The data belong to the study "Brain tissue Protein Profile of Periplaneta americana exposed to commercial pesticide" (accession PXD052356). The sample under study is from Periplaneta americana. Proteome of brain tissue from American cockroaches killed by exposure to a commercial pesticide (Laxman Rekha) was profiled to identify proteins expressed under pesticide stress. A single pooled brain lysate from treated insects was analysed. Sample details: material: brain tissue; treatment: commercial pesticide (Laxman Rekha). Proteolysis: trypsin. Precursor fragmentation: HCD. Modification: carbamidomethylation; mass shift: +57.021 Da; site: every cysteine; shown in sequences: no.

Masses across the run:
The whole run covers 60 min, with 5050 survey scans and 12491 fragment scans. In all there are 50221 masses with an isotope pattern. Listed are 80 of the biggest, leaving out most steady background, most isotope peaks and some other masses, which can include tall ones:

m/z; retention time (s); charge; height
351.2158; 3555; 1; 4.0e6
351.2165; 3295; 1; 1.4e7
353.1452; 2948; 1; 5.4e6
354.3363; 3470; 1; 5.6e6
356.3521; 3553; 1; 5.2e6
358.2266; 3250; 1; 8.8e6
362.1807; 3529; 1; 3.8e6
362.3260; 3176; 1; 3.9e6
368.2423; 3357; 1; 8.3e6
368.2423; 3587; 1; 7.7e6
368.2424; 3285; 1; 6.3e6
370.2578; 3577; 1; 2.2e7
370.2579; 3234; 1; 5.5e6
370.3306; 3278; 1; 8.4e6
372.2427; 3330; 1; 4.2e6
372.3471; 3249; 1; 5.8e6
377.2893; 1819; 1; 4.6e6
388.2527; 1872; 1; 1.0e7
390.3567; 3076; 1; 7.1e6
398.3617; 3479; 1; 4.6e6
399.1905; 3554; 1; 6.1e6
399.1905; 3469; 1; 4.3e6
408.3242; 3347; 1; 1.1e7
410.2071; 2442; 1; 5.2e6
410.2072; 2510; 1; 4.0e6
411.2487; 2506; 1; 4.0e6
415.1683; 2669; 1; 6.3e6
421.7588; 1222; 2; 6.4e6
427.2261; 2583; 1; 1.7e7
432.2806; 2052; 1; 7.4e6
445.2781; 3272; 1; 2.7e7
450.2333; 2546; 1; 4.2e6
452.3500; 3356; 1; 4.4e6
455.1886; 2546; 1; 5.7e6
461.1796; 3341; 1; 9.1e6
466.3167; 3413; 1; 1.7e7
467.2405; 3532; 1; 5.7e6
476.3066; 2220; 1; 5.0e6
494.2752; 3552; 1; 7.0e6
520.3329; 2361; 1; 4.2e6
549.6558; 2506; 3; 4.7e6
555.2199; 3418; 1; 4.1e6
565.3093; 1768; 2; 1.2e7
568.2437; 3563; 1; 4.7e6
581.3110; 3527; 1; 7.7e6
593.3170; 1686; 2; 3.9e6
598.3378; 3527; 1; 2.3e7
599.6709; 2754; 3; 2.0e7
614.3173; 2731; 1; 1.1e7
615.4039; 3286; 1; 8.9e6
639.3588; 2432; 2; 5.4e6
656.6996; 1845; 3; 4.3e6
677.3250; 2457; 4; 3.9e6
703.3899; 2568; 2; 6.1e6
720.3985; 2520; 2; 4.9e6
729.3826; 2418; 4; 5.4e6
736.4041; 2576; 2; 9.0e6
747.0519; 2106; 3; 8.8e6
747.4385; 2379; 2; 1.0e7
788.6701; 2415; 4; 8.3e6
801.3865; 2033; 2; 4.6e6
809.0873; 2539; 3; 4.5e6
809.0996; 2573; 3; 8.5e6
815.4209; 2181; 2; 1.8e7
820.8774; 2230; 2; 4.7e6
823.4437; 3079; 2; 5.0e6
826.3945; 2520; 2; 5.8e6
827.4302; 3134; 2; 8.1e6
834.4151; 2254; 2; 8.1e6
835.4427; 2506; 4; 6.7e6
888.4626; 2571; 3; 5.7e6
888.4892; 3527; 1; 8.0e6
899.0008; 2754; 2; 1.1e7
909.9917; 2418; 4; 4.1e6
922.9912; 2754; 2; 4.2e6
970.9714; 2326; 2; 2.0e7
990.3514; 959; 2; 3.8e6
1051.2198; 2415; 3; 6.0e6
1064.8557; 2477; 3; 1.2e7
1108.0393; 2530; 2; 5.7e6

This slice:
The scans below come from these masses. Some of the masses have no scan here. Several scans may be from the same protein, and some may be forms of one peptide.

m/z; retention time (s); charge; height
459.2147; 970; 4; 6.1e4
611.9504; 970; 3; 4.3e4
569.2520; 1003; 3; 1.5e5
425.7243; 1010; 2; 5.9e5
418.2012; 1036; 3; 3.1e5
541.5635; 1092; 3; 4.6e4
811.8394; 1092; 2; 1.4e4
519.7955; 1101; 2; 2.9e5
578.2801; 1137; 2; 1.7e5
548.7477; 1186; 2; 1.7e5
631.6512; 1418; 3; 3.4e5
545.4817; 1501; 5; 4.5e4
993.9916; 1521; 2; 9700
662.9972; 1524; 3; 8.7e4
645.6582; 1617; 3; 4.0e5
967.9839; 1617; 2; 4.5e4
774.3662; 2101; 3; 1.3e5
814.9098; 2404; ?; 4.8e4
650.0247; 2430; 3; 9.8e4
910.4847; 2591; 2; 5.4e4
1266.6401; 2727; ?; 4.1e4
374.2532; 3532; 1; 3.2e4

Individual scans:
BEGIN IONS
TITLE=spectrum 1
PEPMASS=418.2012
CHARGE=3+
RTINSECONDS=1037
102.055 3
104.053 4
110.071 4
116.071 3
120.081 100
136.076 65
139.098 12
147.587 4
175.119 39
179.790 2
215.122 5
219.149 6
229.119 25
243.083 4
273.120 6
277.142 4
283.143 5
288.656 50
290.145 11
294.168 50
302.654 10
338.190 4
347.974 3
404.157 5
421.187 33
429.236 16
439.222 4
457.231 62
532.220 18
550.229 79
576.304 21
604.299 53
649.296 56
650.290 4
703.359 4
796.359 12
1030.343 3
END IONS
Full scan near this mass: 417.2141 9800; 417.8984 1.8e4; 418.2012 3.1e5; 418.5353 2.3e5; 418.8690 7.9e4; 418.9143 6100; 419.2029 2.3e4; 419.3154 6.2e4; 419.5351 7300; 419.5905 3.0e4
Sequence: RHYFVEMDR 99%
Protein: Uncharacterized protein (ANN_14359, A0ABQ8SW38)
Fragment assignments: 102.055 -> imm(E), 104.053 -> imm(M), 110.071 -> imm(H), 120.081 -> imm(F), 136.076 -> imm(Y), 147.587 -> b2²⁺, 175.119 -> y1, 229.119 -> b3²⁺, 273.120 -> y2-NH3, 277.142 -> b2-NH3, 290.145 -> y2, 294.168 -> b2, 302.654 -> b4²⁺, 404.157 -> y3-NH3, 421.187 -> y3, 429.236 -> a3, 439.222 -> b3-H2O, 457.231 -> b3, 532.220 -> y4-H2O, 550.229 -> y4, 576.304 -> a4, 604.299 -> b4, 649.296 -> y5, 796.359 -> y6

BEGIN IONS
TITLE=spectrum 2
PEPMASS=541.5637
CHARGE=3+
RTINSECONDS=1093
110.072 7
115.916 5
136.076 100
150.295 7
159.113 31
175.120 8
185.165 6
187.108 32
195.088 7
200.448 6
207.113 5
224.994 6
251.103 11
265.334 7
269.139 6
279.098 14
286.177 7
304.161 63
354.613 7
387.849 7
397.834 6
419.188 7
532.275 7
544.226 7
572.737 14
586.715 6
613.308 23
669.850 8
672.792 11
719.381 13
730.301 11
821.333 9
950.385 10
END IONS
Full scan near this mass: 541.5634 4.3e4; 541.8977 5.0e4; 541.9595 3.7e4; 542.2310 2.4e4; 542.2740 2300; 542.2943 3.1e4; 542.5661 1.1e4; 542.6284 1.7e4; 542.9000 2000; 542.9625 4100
Sequence: YDSLGHECELDER 99%
Protein: Uncharacterized protein (ANN_14359, A0ABQ8SW38)
Fragment assignments: 110.072 -> imm(H), 136.076 -> imm(Y), 175.120 -> y1, 195.088 -> internal GH, 251.103 -> a2, 279.098 -> b2, 304.161 -> y2, 419.188 -> y3, 532.275 -> y4, 544.226 -> y8²⁺, 572.737 -> y9²⁺, 672.792 -> y11²⁺, 730.301 -> y12²⁺, 821.333 -> y6, 950.385 -> y7

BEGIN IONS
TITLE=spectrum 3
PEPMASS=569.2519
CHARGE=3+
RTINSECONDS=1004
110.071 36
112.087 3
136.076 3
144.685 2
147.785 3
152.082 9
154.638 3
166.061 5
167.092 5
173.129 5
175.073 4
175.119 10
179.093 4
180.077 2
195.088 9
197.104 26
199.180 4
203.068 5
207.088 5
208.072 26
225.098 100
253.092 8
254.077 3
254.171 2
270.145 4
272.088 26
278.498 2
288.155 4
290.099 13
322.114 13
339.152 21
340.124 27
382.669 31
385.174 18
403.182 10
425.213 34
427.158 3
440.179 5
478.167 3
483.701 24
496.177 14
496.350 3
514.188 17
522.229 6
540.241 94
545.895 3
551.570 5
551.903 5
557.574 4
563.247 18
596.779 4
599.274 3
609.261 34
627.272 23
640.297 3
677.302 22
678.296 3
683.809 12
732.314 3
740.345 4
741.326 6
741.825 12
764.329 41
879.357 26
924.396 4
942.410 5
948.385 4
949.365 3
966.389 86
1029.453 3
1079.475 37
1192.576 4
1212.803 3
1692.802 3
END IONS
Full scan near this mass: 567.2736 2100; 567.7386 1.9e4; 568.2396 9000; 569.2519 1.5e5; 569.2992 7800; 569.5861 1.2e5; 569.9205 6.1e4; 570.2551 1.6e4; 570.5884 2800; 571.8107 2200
Sequence: SHDSSIISDSHDSYR 99%
Protein: Uncharacterized protein (ANN_14359, A0ABQ8SW38)
Fragment assignments: 110.071 -> imm(H), 112.087 -> imm(R-NH3), 136.076 -> imm(Y), 175.073 -> internal SS, 175.119 -> y1, 197.104 -> a2, 203.068 -> internal DS, 207.088 -> b2-H2O, 225.098 -> b2, 253.092 -> internal HD, 270.145 -> internal SSI-H2O, 272.088 -> internal DSS-H2O, 288.155 -> internal SSI, 290.099 -> internal DSS, 322.114 -> b3-H2O, 339.152 -> y5²⁺, 340.124 -> b3, 382.669 -> y6²⁺, 403.182 -> internal DSSI, 425.213 -> y3, 427.158 -> b4, 440.179 -> y7²⁺, 483.701 -> y8²⁺, 496.177 -> b5-H2O, 514.188 -> b5, 522.229 -> y4-H2O, 540.241 -> y4, 563.247 -> prec-H2O³⁺, 596.779 -> y10²⁺, 599.274 -> a6, 609.261 -> b6-H2O, 627.272 -> b6, 640.297 -> y11²⁺, 677.302 -> y5, 683.809 -> y12²⁺, 732.314 -> y13-H2O²⁺, 740.345 -> b7, 741.326 -> y13²⁺, 764.329 -> y6, 879.357 -> y7, 924.396 -> b9-H2O, 942.410 -> b9, 948.385 -> y8-H2O, 949.365 -> y8-NH3, 966.389 -> y8, 1029.453 -> b10, 1079.475 -> y9

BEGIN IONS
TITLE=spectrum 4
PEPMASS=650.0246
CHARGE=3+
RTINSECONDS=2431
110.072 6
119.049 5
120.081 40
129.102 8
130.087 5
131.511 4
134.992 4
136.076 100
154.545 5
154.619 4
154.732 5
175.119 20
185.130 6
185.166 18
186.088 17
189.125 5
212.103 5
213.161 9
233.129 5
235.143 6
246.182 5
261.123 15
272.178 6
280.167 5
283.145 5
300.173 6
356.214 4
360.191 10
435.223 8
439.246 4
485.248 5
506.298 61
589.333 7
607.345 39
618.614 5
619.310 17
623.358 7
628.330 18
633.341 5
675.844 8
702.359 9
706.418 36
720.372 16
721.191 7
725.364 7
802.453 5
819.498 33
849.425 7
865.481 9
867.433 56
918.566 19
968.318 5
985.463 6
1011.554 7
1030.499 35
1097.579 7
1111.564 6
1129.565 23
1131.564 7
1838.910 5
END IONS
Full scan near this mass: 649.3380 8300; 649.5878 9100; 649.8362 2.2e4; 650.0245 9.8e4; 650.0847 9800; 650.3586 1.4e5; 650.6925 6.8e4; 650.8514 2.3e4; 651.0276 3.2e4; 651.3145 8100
Sequence: KGGQTFTFYVIVTPYVK 99%
Protein: Uncharacterized protein (ANN_14359, A0ABQ8SW38)
Fragment assignments: 120.081 -> imm(F), 129.102 -> y1-H2O, 130.087 -> y1-NH3, 136.076 -> imm(Y), 185.166 -> internal VI-CO, 186.088 -> internal GQ, 213.161 -> internal VI, 233.129 -> internal PY-CO, 246.182 -> y2, 261.123 -> internal PY, 360.191 -> internal PYV, 506.298 -> y4, 589.333 -> y5-H2O, 607.345 -> y5, 619.310 -> b6, 702.359 -> b7-H2O, 706.418 -> y6, 720.372 -> b7, 819.498 -> y7, 849.425 -> b8-H2O, 867.433 -> b8, 918.566 -> y8, 1030.499 -> b9, 1111.564 -> b10-H2O, 1129.565 -> b10

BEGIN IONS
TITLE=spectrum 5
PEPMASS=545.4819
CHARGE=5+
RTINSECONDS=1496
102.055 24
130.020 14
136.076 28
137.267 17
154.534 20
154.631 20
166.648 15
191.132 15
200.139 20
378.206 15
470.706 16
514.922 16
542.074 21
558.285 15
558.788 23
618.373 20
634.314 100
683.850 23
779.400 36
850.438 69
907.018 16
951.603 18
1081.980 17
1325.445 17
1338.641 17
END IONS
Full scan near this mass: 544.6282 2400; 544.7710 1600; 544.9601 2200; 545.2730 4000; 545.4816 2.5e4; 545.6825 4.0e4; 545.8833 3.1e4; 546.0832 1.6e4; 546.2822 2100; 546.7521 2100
Sequence: LNHKPFTYNIEVSSDKAQDVYVR 60%
Protein: Uncharacterized protein (ANN_14359, A0ABQ8SW38), if the peptide is right
Fragment assignments: 102.055 -> imm(E), 136.076 -> imm(Y), 200.139 -> a2, 542.074 -> prec-NH3⁵⁺, 558.285 -> b9²⁺, 634.314 -> y11²⁺, 683.850 -> y12²⁺, 779.400 -> y6, 850.438 -> y7

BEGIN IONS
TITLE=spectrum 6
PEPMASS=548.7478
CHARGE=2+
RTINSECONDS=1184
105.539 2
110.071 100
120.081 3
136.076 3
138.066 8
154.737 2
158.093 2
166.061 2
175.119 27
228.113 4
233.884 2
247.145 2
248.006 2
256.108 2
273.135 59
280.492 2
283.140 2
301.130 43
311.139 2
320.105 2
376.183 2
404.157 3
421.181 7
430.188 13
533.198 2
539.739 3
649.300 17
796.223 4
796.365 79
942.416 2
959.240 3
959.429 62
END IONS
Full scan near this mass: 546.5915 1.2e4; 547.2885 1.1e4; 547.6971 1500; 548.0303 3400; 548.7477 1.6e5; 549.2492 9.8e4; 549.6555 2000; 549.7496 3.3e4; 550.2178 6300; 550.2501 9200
Compared with scan 1, this peptide measures about 156.10 Da lighter. Recurring here: scan 1's y1, y5 and y6. Moved by the same mass: that scan's b3 to 301.130 (b2 here).
Sequence: HYFVEMDR 99%
Protein: Uncharacterized protein (ANN_14359, A0ABQ8SW38)
Fragment assignments: 110.071 -> imm(H), 120.081 -> imm(F), 136.076 -> imm(Y), 158.093 -> y1-NH3, 175.119 -> y1, 247.145 -> internal FV, 273.135 -> a2, 301.130 -> b2, 311.139 -> internal YF, 404.157 -> y3-NH3, 430.188 -> b3-H2O, 533.198 -> y4-NH3, 539.739 -> prec-H2O²⁺, 649.300 -> y5, 796.365 -> y6, 959.429 -> y7

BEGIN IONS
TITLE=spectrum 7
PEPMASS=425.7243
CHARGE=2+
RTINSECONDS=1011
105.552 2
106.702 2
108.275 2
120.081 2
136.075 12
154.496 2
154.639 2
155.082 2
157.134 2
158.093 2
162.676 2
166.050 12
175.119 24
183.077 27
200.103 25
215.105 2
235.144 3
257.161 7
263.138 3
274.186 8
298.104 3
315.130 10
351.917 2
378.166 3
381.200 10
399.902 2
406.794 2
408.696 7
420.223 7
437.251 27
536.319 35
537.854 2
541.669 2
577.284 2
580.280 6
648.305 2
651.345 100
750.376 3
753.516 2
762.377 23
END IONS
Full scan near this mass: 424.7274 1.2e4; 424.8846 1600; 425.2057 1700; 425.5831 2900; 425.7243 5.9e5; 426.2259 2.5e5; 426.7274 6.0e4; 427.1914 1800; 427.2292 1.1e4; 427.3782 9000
Sequence: AQDVYVR 99%
Protein: Uncharacterized protein (ANN_14359, A0ABQ8SW38)
Fragment assignments: 136.075 -> imm(Y), 158.093 -> y1-NH3, 175.119 -> y1, 183.077 -> b2-NH3, 200.103 -> b2, 235.144 -> internal VY-CO, 257.161 -> y2-NH3, 263.138 -> internal VY, 274.186 -> y2, 298.104 -> b3-NH3, 315.130 -> b3, 378.166 -> internal DVY, 381.200 -> y6-H2O²⁺, 420.223 -> y3-NH3, 437.251 -> y3, 536.319 -> y4, 651.345 -> y5, 762.377 -> y6-NH3

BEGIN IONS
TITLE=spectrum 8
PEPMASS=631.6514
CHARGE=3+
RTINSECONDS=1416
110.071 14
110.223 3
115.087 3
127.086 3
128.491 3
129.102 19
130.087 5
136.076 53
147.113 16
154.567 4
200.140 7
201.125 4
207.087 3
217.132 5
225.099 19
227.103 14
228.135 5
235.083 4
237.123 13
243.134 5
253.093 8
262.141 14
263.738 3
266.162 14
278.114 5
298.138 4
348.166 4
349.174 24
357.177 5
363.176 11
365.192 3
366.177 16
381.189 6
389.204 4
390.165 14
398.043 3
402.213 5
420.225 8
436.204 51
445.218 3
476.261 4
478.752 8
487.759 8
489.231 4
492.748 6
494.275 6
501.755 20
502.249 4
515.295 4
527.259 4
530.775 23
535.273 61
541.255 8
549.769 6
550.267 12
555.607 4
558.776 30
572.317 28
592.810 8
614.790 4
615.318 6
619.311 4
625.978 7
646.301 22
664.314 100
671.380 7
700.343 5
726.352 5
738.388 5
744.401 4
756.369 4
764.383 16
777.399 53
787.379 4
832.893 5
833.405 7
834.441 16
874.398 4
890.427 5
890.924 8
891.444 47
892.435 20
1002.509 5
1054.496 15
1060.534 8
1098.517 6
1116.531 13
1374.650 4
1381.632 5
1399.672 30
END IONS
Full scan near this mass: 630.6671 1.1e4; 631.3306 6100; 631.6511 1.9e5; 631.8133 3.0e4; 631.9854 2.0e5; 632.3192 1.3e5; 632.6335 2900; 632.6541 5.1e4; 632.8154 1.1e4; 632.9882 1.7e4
Sequence: LN[+0.9840]HKPFTYNIEVSSDK 70%
Protein: Uncharacterized protein (ANN_14359, A0ABQ8SW38), if the peptide is right
Fragment assignments: 110.071 -> imm(H), 129.102 -> y1-H2O, 130.087 -> y1-NH3, 136.076 -> imm(Y), 147.113 -> y1, 200.140 -> internal NI-CO, 201.125 -> a2, 225.099 -> internal N[+0.9840]H-CO, 228.135 -> internal NI, 243.134 -> internal IE, 253.093 -> internal N[+0.9840]H, 262.141 -> y2, 266.162 -> internal HK, 278.114 -> internal YN, 348.166 -> b3-H2O, 349.174 -> y3, 357.177 -> internal NIE, 366.177 -> b3, 381.189 -> internal N[+0.9840]HK, 389.204 -> y7²⁺, 420.225 -> b7²⁺, 436.204 -> y4, 476.261 -> b4-H2O, 492.748 -> b8-H2O²⁺, 494.275 -> b4, 501.755 -> b8²⁺, 535.273 -> y5, 549.769 -> b9-H2O²⁺, 550.267 -> b9-NH3²⁺, 558.776 -> b9²⁺, 615.318 -> b10²⁺, 625.978 -> prec-NH3³⁺, 646.301 -> y6-H2O, 664.314 -> y6, 700.343 -> y12²⁺, 738.388 -> b6, 764.383 -> y13²⁺, 777.399 -> y7, 890.427 -> y15²⁺, 890.924 -> y15²⁺ M+1, 891.444 -> y8, 1002.509 -> b8, 1054.496 -> y9, 1399.672 -> y12

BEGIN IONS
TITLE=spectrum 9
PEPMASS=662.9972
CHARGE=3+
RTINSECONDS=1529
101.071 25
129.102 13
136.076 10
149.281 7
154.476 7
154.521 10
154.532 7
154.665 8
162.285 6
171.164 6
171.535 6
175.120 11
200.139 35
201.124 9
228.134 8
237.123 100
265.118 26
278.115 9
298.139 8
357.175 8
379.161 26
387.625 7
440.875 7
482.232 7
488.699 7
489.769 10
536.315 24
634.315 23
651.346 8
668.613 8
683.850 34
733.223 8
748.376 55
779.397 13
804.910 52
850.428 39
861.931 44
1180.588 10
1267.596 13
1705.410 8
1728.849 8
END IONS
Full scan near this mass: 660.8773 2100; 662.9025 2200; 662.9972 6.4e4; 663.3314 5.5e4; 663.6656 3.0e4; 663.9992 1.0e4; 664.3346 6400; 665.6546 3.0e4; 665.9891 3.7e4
Against scan 7, this peptide measures about 1136.54 Da heavier. The peaks in common include that scan's y1, y4 and y5.
Sequence: TYNIEVSSDKAQDVYVR 99%
Protein: Uncharacterized protein (ANN_14359, A0ABQ8SW38)
Fragment assignments: 101.071 -> imm(Q), 136.076 -> imm(Y), 175.120 -> y1, 200.139 -> internal KA, 228.134 -> internal NI, 237.123 -> a2, 265.118 -> b2, 278.115 -> internal YN, 357.175 -> internal NIE, 379.161 -> b3, 489.769 -> y8²⁺, 536.315 -> y4, 634.315 -> y11²⁺, 651.346 -> y5, 683.850 -> y12²⁺, 748.376 -> y13²⁺, 779.397 -> y6, 804.910 -> y14²⁺, 850.428 -> y7, 861.931 -> y15²⁺, 1180.588 -> y10

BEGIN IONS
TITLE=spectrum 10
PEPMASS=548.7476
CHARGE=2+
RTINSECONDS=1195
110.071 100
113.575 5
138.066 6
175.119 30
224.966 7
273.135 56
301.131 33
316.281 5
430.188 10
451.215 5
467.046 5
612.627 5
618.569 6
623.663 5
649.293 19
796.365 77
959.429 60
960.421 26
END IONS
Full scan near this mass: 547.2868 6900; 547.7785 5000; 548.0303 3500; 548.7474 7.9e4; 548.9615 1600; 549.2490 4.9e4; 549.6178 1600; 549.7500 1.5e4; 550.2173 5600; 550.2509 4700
Same precursor as scan 6 and at about the same time. Recurring here: that scan's b2, y1, y5, y6 and y7.
Sequence: HYFVEMDR 98%
Protein: Uncharacterized protein (ANN_14359, A0ABQ8SW38)
Fragment assignments: 110.071 -> imm(H), 175.119 -> y1, 273.135 -> a2, 301.131 -> b2, 430.188 -> b3-H2O, 649.293 -> y5, 796.365 -> y6, 959.429 -> y7

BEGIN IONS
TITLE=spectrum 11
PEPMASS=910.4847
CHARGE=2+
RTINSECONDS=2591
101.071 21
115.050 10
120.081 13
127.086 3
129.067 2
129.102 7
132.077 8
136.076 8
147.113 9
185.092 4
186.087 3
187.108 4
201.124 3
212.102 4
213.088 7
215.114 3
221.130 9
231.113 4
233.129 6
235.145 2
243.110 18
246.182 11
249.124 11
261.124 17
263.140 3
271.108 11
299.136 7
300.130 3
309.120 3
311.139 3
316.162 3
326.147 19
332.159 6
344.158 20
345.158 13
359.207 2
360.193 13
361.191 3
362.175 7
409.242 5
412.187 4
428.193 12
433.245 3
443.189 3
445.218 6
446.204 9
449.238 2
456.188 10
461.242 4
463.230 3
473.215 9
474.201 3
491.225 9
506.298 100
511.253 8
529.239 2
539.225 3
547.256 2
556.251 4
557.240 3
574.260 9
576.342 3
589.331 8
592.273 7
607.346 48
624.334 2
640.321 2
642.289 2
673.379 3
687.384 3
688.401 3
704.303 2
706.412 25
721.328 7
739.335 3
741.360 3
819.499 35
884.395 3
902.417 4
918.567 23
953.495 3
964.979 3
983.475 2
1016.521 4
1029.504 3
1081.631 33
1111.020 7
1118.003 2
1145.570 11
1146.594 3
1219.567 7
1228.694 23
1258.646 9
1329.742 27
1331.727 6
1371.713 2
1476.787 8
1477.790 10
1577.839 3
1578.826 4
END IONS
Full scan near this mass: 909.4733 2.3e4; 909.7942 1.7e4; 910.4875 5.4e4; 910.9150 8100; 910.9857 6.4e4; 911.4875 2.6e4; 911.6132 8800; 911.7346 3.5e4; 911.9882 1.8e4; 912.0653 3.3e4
Relative to scan 4, this peptide measures about 128.10 Da lighter. Recurring here: that scan's y2, y4, y5, y6, y7 and y8. Moved by the same mass: that scan's b6 to 491.225 (b5 here), b7 to 592.273 (b6 here), b8 to 739.335 (b7 here).
Sequence: GGQTFTFYVIVTPYVK 99%
Protein: Uncharacterized protein (ANN_14359, A0ABQ8SW38)
Fragment assignments: 101.071 -> imm(Q), 115.050 -> b2, 120.081 -> imm(F), 129.102 -> y1-H2O, 136.076 -> imm(Y), 147.113 -> y1, 186.087 -> internal GQ, 201.124 -> internal VT, 215.114 -> a3, 221.130 -> internal TF-CO, 231.113 -> internal TF-H2O, 233.129 -> internal PY-CO, 235.145 -> internal YV-CO, 243.110 -> b3, 246.182 -> y2, 249.124 -> internal TF, 261.124 -> internal PY, 263.140 -> internal YV, 311.139 -> internal FY, 316.162 -> a4, 326.147 -> b4-H2O, 344.158 -> b4, 360.193 -> internal PYV, 409.242 -> y3, 412.187 -> internal TFY, 461.242 -> internal VTPY, 463.230 -> a5, 473.215 -> b5-H2O, 474.201 -> b5-NH3, 491.225 -> b5, 506.298 -> y4, 511.253 -> internal TFYV, 574.260 -> b6-H2O, 589.331 -> y5-H2O, 592.273 -> b6, 607.346 -> y5, 688.401 -> y6-H2O, 706.412 -> y6, 721.328 -> b7-H2O, 739.335 -> b7, 819.499 -> y7, 884.395 -> b8-H2O, 918.567 -> y8, 1081.631 -> y9, 1228.694 -> y10, 1329.742 -> y11

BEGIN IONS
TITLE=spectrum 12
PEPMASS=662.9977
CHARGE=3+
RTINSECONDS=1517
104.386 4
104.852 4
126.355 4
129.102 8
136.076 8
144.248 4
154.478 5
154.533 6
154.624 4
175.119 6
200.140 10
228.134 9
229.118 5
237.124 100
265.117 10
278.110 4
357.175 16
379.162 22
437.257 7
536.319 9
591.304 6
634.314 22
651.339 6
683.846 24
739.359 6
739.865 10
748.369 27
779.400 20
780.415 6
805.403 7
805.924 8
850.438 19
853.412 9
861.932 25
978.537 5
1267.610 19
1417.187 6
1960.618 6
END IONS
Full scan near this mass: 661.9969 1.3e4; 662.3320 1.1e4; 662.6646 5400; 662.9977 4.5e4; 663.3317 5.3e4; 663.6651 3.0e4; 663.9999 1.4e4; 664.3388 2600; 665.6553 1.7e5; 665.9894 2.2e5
Same precursor as scan 9 and at about the same time. Recurring here: that scan's y4, y5, y6, y7, y11²⁺, y12²⁺, y13²⁺ and y15²⁺.
Sequence: TYNIEVSSDKAQDVYVR 99%
Protein: Uncharacterized protein (ANN_14359, A0ABQ8SW38)
Fragment assignments: 136.076 -> imm(Y), 175.119 -> y1, 200.140 -> internal KA, 228.134 -> internal NI, 229.118 -> internal EV, 237.124 -> a2, 265.117 -> b2, 278.110 -> internal YN, 357.175 -> internal NIE, 379.162 -> b3, 437.257 -> y3, 536.319 -> y4, 634.314 -> y11²⁺, 651.339 -> y5, 683.846 -> y12²⁺, 739.359 -> y13-H2O²⁺, 739.865 -> y13-NH3²⁺, 748.369 -> y13²⁺, 779.400 -> y6, 850.438 -> y7, 853.412 -> y15-NH3²⁺, 861.932 -> y15²⁺, 978.537 -> y8, 1267.610 -> y11

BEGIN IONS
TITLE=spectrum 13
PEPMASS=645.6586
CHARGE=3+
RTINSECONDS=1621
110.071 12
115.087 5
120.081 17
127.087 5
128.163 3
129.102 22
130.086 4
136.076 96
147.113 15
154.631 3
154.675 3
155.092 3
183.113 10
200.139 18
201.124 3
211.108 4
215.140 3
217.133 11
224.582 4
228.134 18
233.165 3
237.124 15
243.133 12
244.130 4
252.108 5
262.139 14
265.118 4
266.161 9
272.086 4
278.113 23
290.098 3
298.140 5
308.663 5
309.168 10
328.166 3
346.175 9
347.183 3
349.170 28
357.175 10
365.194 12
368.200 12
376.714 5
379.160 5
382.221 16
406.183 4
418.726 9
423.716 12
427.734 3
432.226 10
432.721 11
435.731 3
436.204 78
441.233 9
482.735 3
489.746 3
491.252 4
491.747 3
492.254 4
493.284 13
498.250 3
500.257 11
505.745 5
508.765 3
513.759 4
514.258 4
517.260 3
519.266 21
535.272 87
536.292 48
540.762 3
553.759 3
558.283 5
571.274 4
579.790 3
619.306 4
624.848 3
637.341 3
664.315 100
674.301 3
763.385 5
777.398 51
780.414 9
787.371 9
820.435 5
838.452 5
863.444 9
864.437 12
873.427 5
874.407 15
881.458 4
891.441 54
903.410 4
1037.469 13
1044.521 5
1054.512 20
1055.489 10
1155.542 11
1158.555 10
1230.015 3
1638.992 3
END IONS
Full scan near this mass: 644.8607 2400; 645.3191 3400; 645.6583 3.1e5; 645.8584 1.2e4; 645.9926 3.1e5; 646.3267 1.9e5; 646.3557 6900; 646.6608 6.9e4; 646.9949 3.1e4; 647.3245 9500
Sequence: LNHK[+43.0058]PFTYNIEVSSDK 90%
Protein: Uncharacterized protein (ANN_14359, A0ABQ8SW38)
Fragment assignments: 110.071 -> imm(H), 120.081 -> imm(F), 129.102 -> y1-H2O, 130.086 -> y1-NH3, 136.076 -> imm(Y), 147.113 -> y1, 200.139 -> a2, 211.108 -> b2-NH3, 215.140 -> internal IE-CO, 228.134 -> b2, 237.124 -> internal TY-CO, 243.133 -> internal IE, 244.130 -> y2-H2O, 252.108 -> internal NH, 262.139 -> y2, 265.118 -> internal TY, 272.086 -> internal SSD-H2O, 278.113 -> internal YN, 290.098 -> internal SSD, 308.663 -> b5-NH3²⁺, 309.168 -> internal HK[+43.0058], 328.166 -> internal PFT-H2O, 346.175 -> internal PFT, 347.183 -> b3-H2O, 349.170 -> y3, 357.175 -> internal NIE, 365.194 -> b3, 379.160 -> internal TYN, 432.226 -> b7-H2O²⁺, 432.721 -> b7-NH3²⁺, 436.204 -> y4, 441.233 -> b7²⁺, 513.759 -> b8-H2O²⁺, 514.258 -> b8-NH3²⁺, 517.260 -> y5-H2O, 519.266 -> b4-NH3, 535.272 -> y5, 536.292 -> b4, 571.274 -> b9-NH3²⁺, 579.790 -> b9²⁺, 664.315 -> y6, 763.385 -> b6-NH3, 777.398 -> y7, 780.414 -> b6, 863.444 -> b7-H2O, 864.437 -> b7-NH3, 873.427 -> y8-H2O, 874.407 -> y8-NH3, 881.458 -> b7, 891.441 -> y8, 1037.469 -> y9-NH3, 1044.521 -> b8, 1054.512 -> y9, 1155.542 -> y10, 1158.555 -> b9

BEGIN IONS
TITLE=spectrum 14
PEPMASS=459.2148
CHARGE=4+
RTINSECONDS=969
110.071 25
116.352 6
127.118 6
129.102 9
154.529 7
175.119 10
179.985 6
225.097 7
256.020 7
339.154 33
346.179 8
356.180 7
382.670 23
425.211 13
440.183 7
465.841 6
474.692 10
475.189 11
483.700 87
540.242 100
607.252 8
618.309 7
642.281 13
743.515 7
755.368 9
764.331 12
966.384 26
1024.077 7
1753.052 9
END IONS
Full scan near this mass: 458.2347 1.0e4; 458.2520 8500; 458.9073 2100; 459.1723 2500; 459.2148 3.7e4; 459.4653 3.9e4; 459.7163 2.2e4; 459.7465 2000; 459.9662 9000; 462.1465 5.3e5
Against scan 3, this peptide measures about 128.10 Da heavier. The peaks in common include scan 3's y3, y4, y5²⁺, y6, y6²⁺, y7²⁺, y8 and y8²⁺. Moved by the same mass: that scan's b5 to 642.281 (b6 here), b6 to 755.368 (b7 here).
Sequence: KSHDSSIISDSHDSYR 99%
Protein: Uncharacterized protein (ANN_14359, A0ABQ8SW38)
Fragment assignments: 110.071 -> imm(H), 175.119 -> y1, 225.097 -> internal SH, 339.154 -> y5²⁺, 382.670 -> y6²⁺, 425.211 -> y3, 440.183 -> y7²⁺, 474.692 -> y8-H2O²⁺, 475.189 -> y8-NH3²⁺, 483.700 -> y8²⁺, 540.242 -> y4, 642.281 -> b6, 755.368 -> b7, 764.331 -> y6, 966.384 -> y8

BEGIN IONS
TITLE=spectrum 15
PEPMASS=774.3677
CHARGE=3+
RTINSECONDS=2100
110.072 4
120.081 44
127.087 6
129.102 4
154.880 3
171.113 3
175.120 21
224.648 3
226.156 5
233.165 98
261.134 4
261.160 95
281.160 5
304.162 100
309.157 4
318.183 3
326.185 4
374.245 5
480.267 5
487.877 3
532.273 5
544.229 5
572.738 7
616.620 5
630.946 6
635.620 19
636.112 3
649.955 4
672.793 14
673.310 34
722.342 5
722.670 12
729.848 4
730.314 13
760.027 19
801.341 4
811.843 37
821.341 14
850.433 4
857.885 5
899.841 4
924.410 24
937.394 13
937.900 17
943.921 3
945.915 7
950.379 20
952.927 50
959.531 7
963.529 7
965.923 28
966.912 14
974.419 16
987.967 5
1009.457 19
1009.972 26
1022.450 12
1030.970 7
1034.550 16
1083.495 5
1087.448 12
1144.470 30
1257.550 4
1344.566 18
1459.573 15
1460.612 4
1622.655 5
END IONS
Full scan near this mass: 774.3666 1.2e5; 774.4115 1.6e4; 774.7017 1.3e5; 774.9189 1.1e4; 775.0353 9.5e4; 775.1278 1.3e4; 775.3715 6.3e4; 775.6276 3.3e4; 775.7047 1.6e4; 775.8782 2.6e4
Relative to scan 2, this peptide measures about 698.41 Da heavier. The peaks in common include scan 2's y2, y4, y6, y7, y8²⁺, y9²⁺, y11²⁺ and y12²⁺.
Sequence: IFLGPK[+43.0058]YDSLGHECELDER 90%
Protein: Uncharacterized protein (ANN_14359, A0ABQ8SW38)
Fragment assignments: 110.072 -> imm(H), 120.081 -> imm(F), 171.113 -> internal LG, 175.120 -> y1, 233.165 -> a2, 261.160 -> b2, 304.162 -> y2, 318.183 -> internal FLG, 326.185 -> internal GPK[+43.0058], 374.245 -> b3, 532.273 -> y4, 544.229 -> y8²⁺, 572.738 -> y9²⁺, 649.955 -> y16³⁺, 672.793 -> y11²⁺, 730.314 -> y12²⁺, 811.843 -> y13²⁺, 821.341 -> y6, 937.394 -> y15-NH3²⁺, 937.900 -> y15-NH3²⁺ M+1, 945.915 -> y15²⁺, 950.379 -> y7, 965.923 -> y16-NH3²⁺, 974.419 -> y16²⁺, 1009.457 -> b17²⁺, 1022.450 -> y17-NH3²⁺, 1030.970 -> y17²⁺, 1087.448 -> y8, 1144.470 -> y9, 1257.550 -> y10, 1344.566 -> y11, 1622.655 -> y13

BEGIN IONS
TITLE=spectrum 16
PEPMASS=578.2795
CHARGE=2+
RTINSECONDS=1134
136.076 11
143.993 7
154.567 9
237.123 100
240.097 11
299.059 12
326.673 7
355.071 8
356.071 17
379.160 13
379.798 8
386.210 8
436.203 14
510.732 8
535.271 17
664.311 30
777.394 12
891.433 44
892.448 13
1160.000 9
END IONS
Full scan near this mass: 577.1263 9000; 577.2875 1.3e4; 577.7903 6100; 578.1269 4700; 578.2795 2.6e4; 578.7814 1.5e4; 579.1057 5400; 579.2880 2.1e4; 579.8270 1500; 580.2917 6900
Against scan 13, the neutral mass is about 779.41 Da lighter. Recurring here: that scan's y4, y5, y6, y7 and y8.
Sequence: TYNIEVSSDK 99%
Protein: Uncharacterized protein (ANN_14359, A0ABQ8SW38)
Fragment assignments: 136.076 -> imm(Y), 237.123 -> a2, 379.160 -> b3, 436.203 -> y4, 535.271 -> y5, 664.311 -> y6, 777.394 -> y7, 891.433 -> y8

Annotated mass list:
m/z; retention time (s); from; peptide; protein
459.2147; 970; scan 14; KSHDSSIISDSHDSYR; Uncharacterized protein (A0ABQ8SW38)
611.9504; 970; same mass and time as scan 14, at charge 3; KSHDSSIISDSHDSYR; Uncharacterized protein (A0ABQ8SW38)
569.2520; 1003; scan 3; SHDSSIISDSHDSYR; Uncharacterized protein (A0ABQ8SW38)
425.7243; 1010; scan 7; AQDVYVR; Uncharacterized protein (A0ABQ8SW38)
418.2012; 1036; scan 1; RHYFVEMDR; Uncharacterized protein (A0ABQ8SW38)
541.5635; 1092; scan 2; YDSLGHECELDER; Uncharacterized protein (A0ABQ8SW38)
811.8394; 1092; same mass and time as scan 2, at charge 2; YDSLGHECELDER; Uncharacterized protein (A0ABQ8SW38)
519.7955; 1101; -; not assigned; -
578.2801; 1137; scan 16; TYNIEVSSDK; Uncharacterized protein (A0ABQ8SW38)
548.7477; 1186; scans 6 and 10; HYFVEMDR; Uncharacterized protein (A0ABQ8SW38)
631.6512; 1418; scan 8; LN[+0.9840]HKPFTYNIEVSSDK (uncertain); Uncharacterized protein (A0ABQ8SW38), if the peptide is right
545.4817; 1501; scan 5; LNHKPFTYNIEVSSDKAQDVYVR (uncertain); Uncharacterized protein (A0ABQ8SW38), if the peptide is right
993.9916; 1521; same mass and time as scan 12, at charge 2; TYNIEVSSDKAQDVYVR; Uncharacterized protein (A0ABQ8SW38)
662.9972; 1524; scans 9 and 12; TYNIEVSSDKAQDVYVR; Uncharacterized protein (A0ABQ8SW38)
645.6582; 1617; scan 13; LNHK[+43.0058]PFTYNIEVSSDK; Uncharacterized protein (A0ABQ8SW38)
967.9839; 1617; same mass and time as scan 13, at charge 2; LNHK[+43.0058]PFTYNIEVSSDK; Uncharacterized protein (A0ABQ8SW38)
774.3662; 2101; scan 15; IFLGPK[+43.0058]YDSLGHECELDER; Uncharacterized protein (A0ABQ8SW38)
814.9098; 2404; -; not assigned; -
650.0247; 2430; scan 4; KGGQTFTFYVIVTPYVK; Uncharacterized protein (A0ABQ8SW38)
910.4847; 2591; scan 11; GGQTFTFYVIVTPYVK; Uncharacterized protein (A0ABQ8SW38)
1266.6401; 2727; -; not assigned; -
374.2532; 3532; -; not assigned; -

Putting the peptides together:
- Scans 1, 2, 3, 4, 6, 7, 9, 10, 11, 12, 13, 14, 15 and 16: 12 peptides of Uncharacterized protein (ANN_14359, A0ABQ8SW38). These scans cover residues 461-511, 526-541 and 579-595 of its 664 residues. Scans 5 and 8 may belong here too.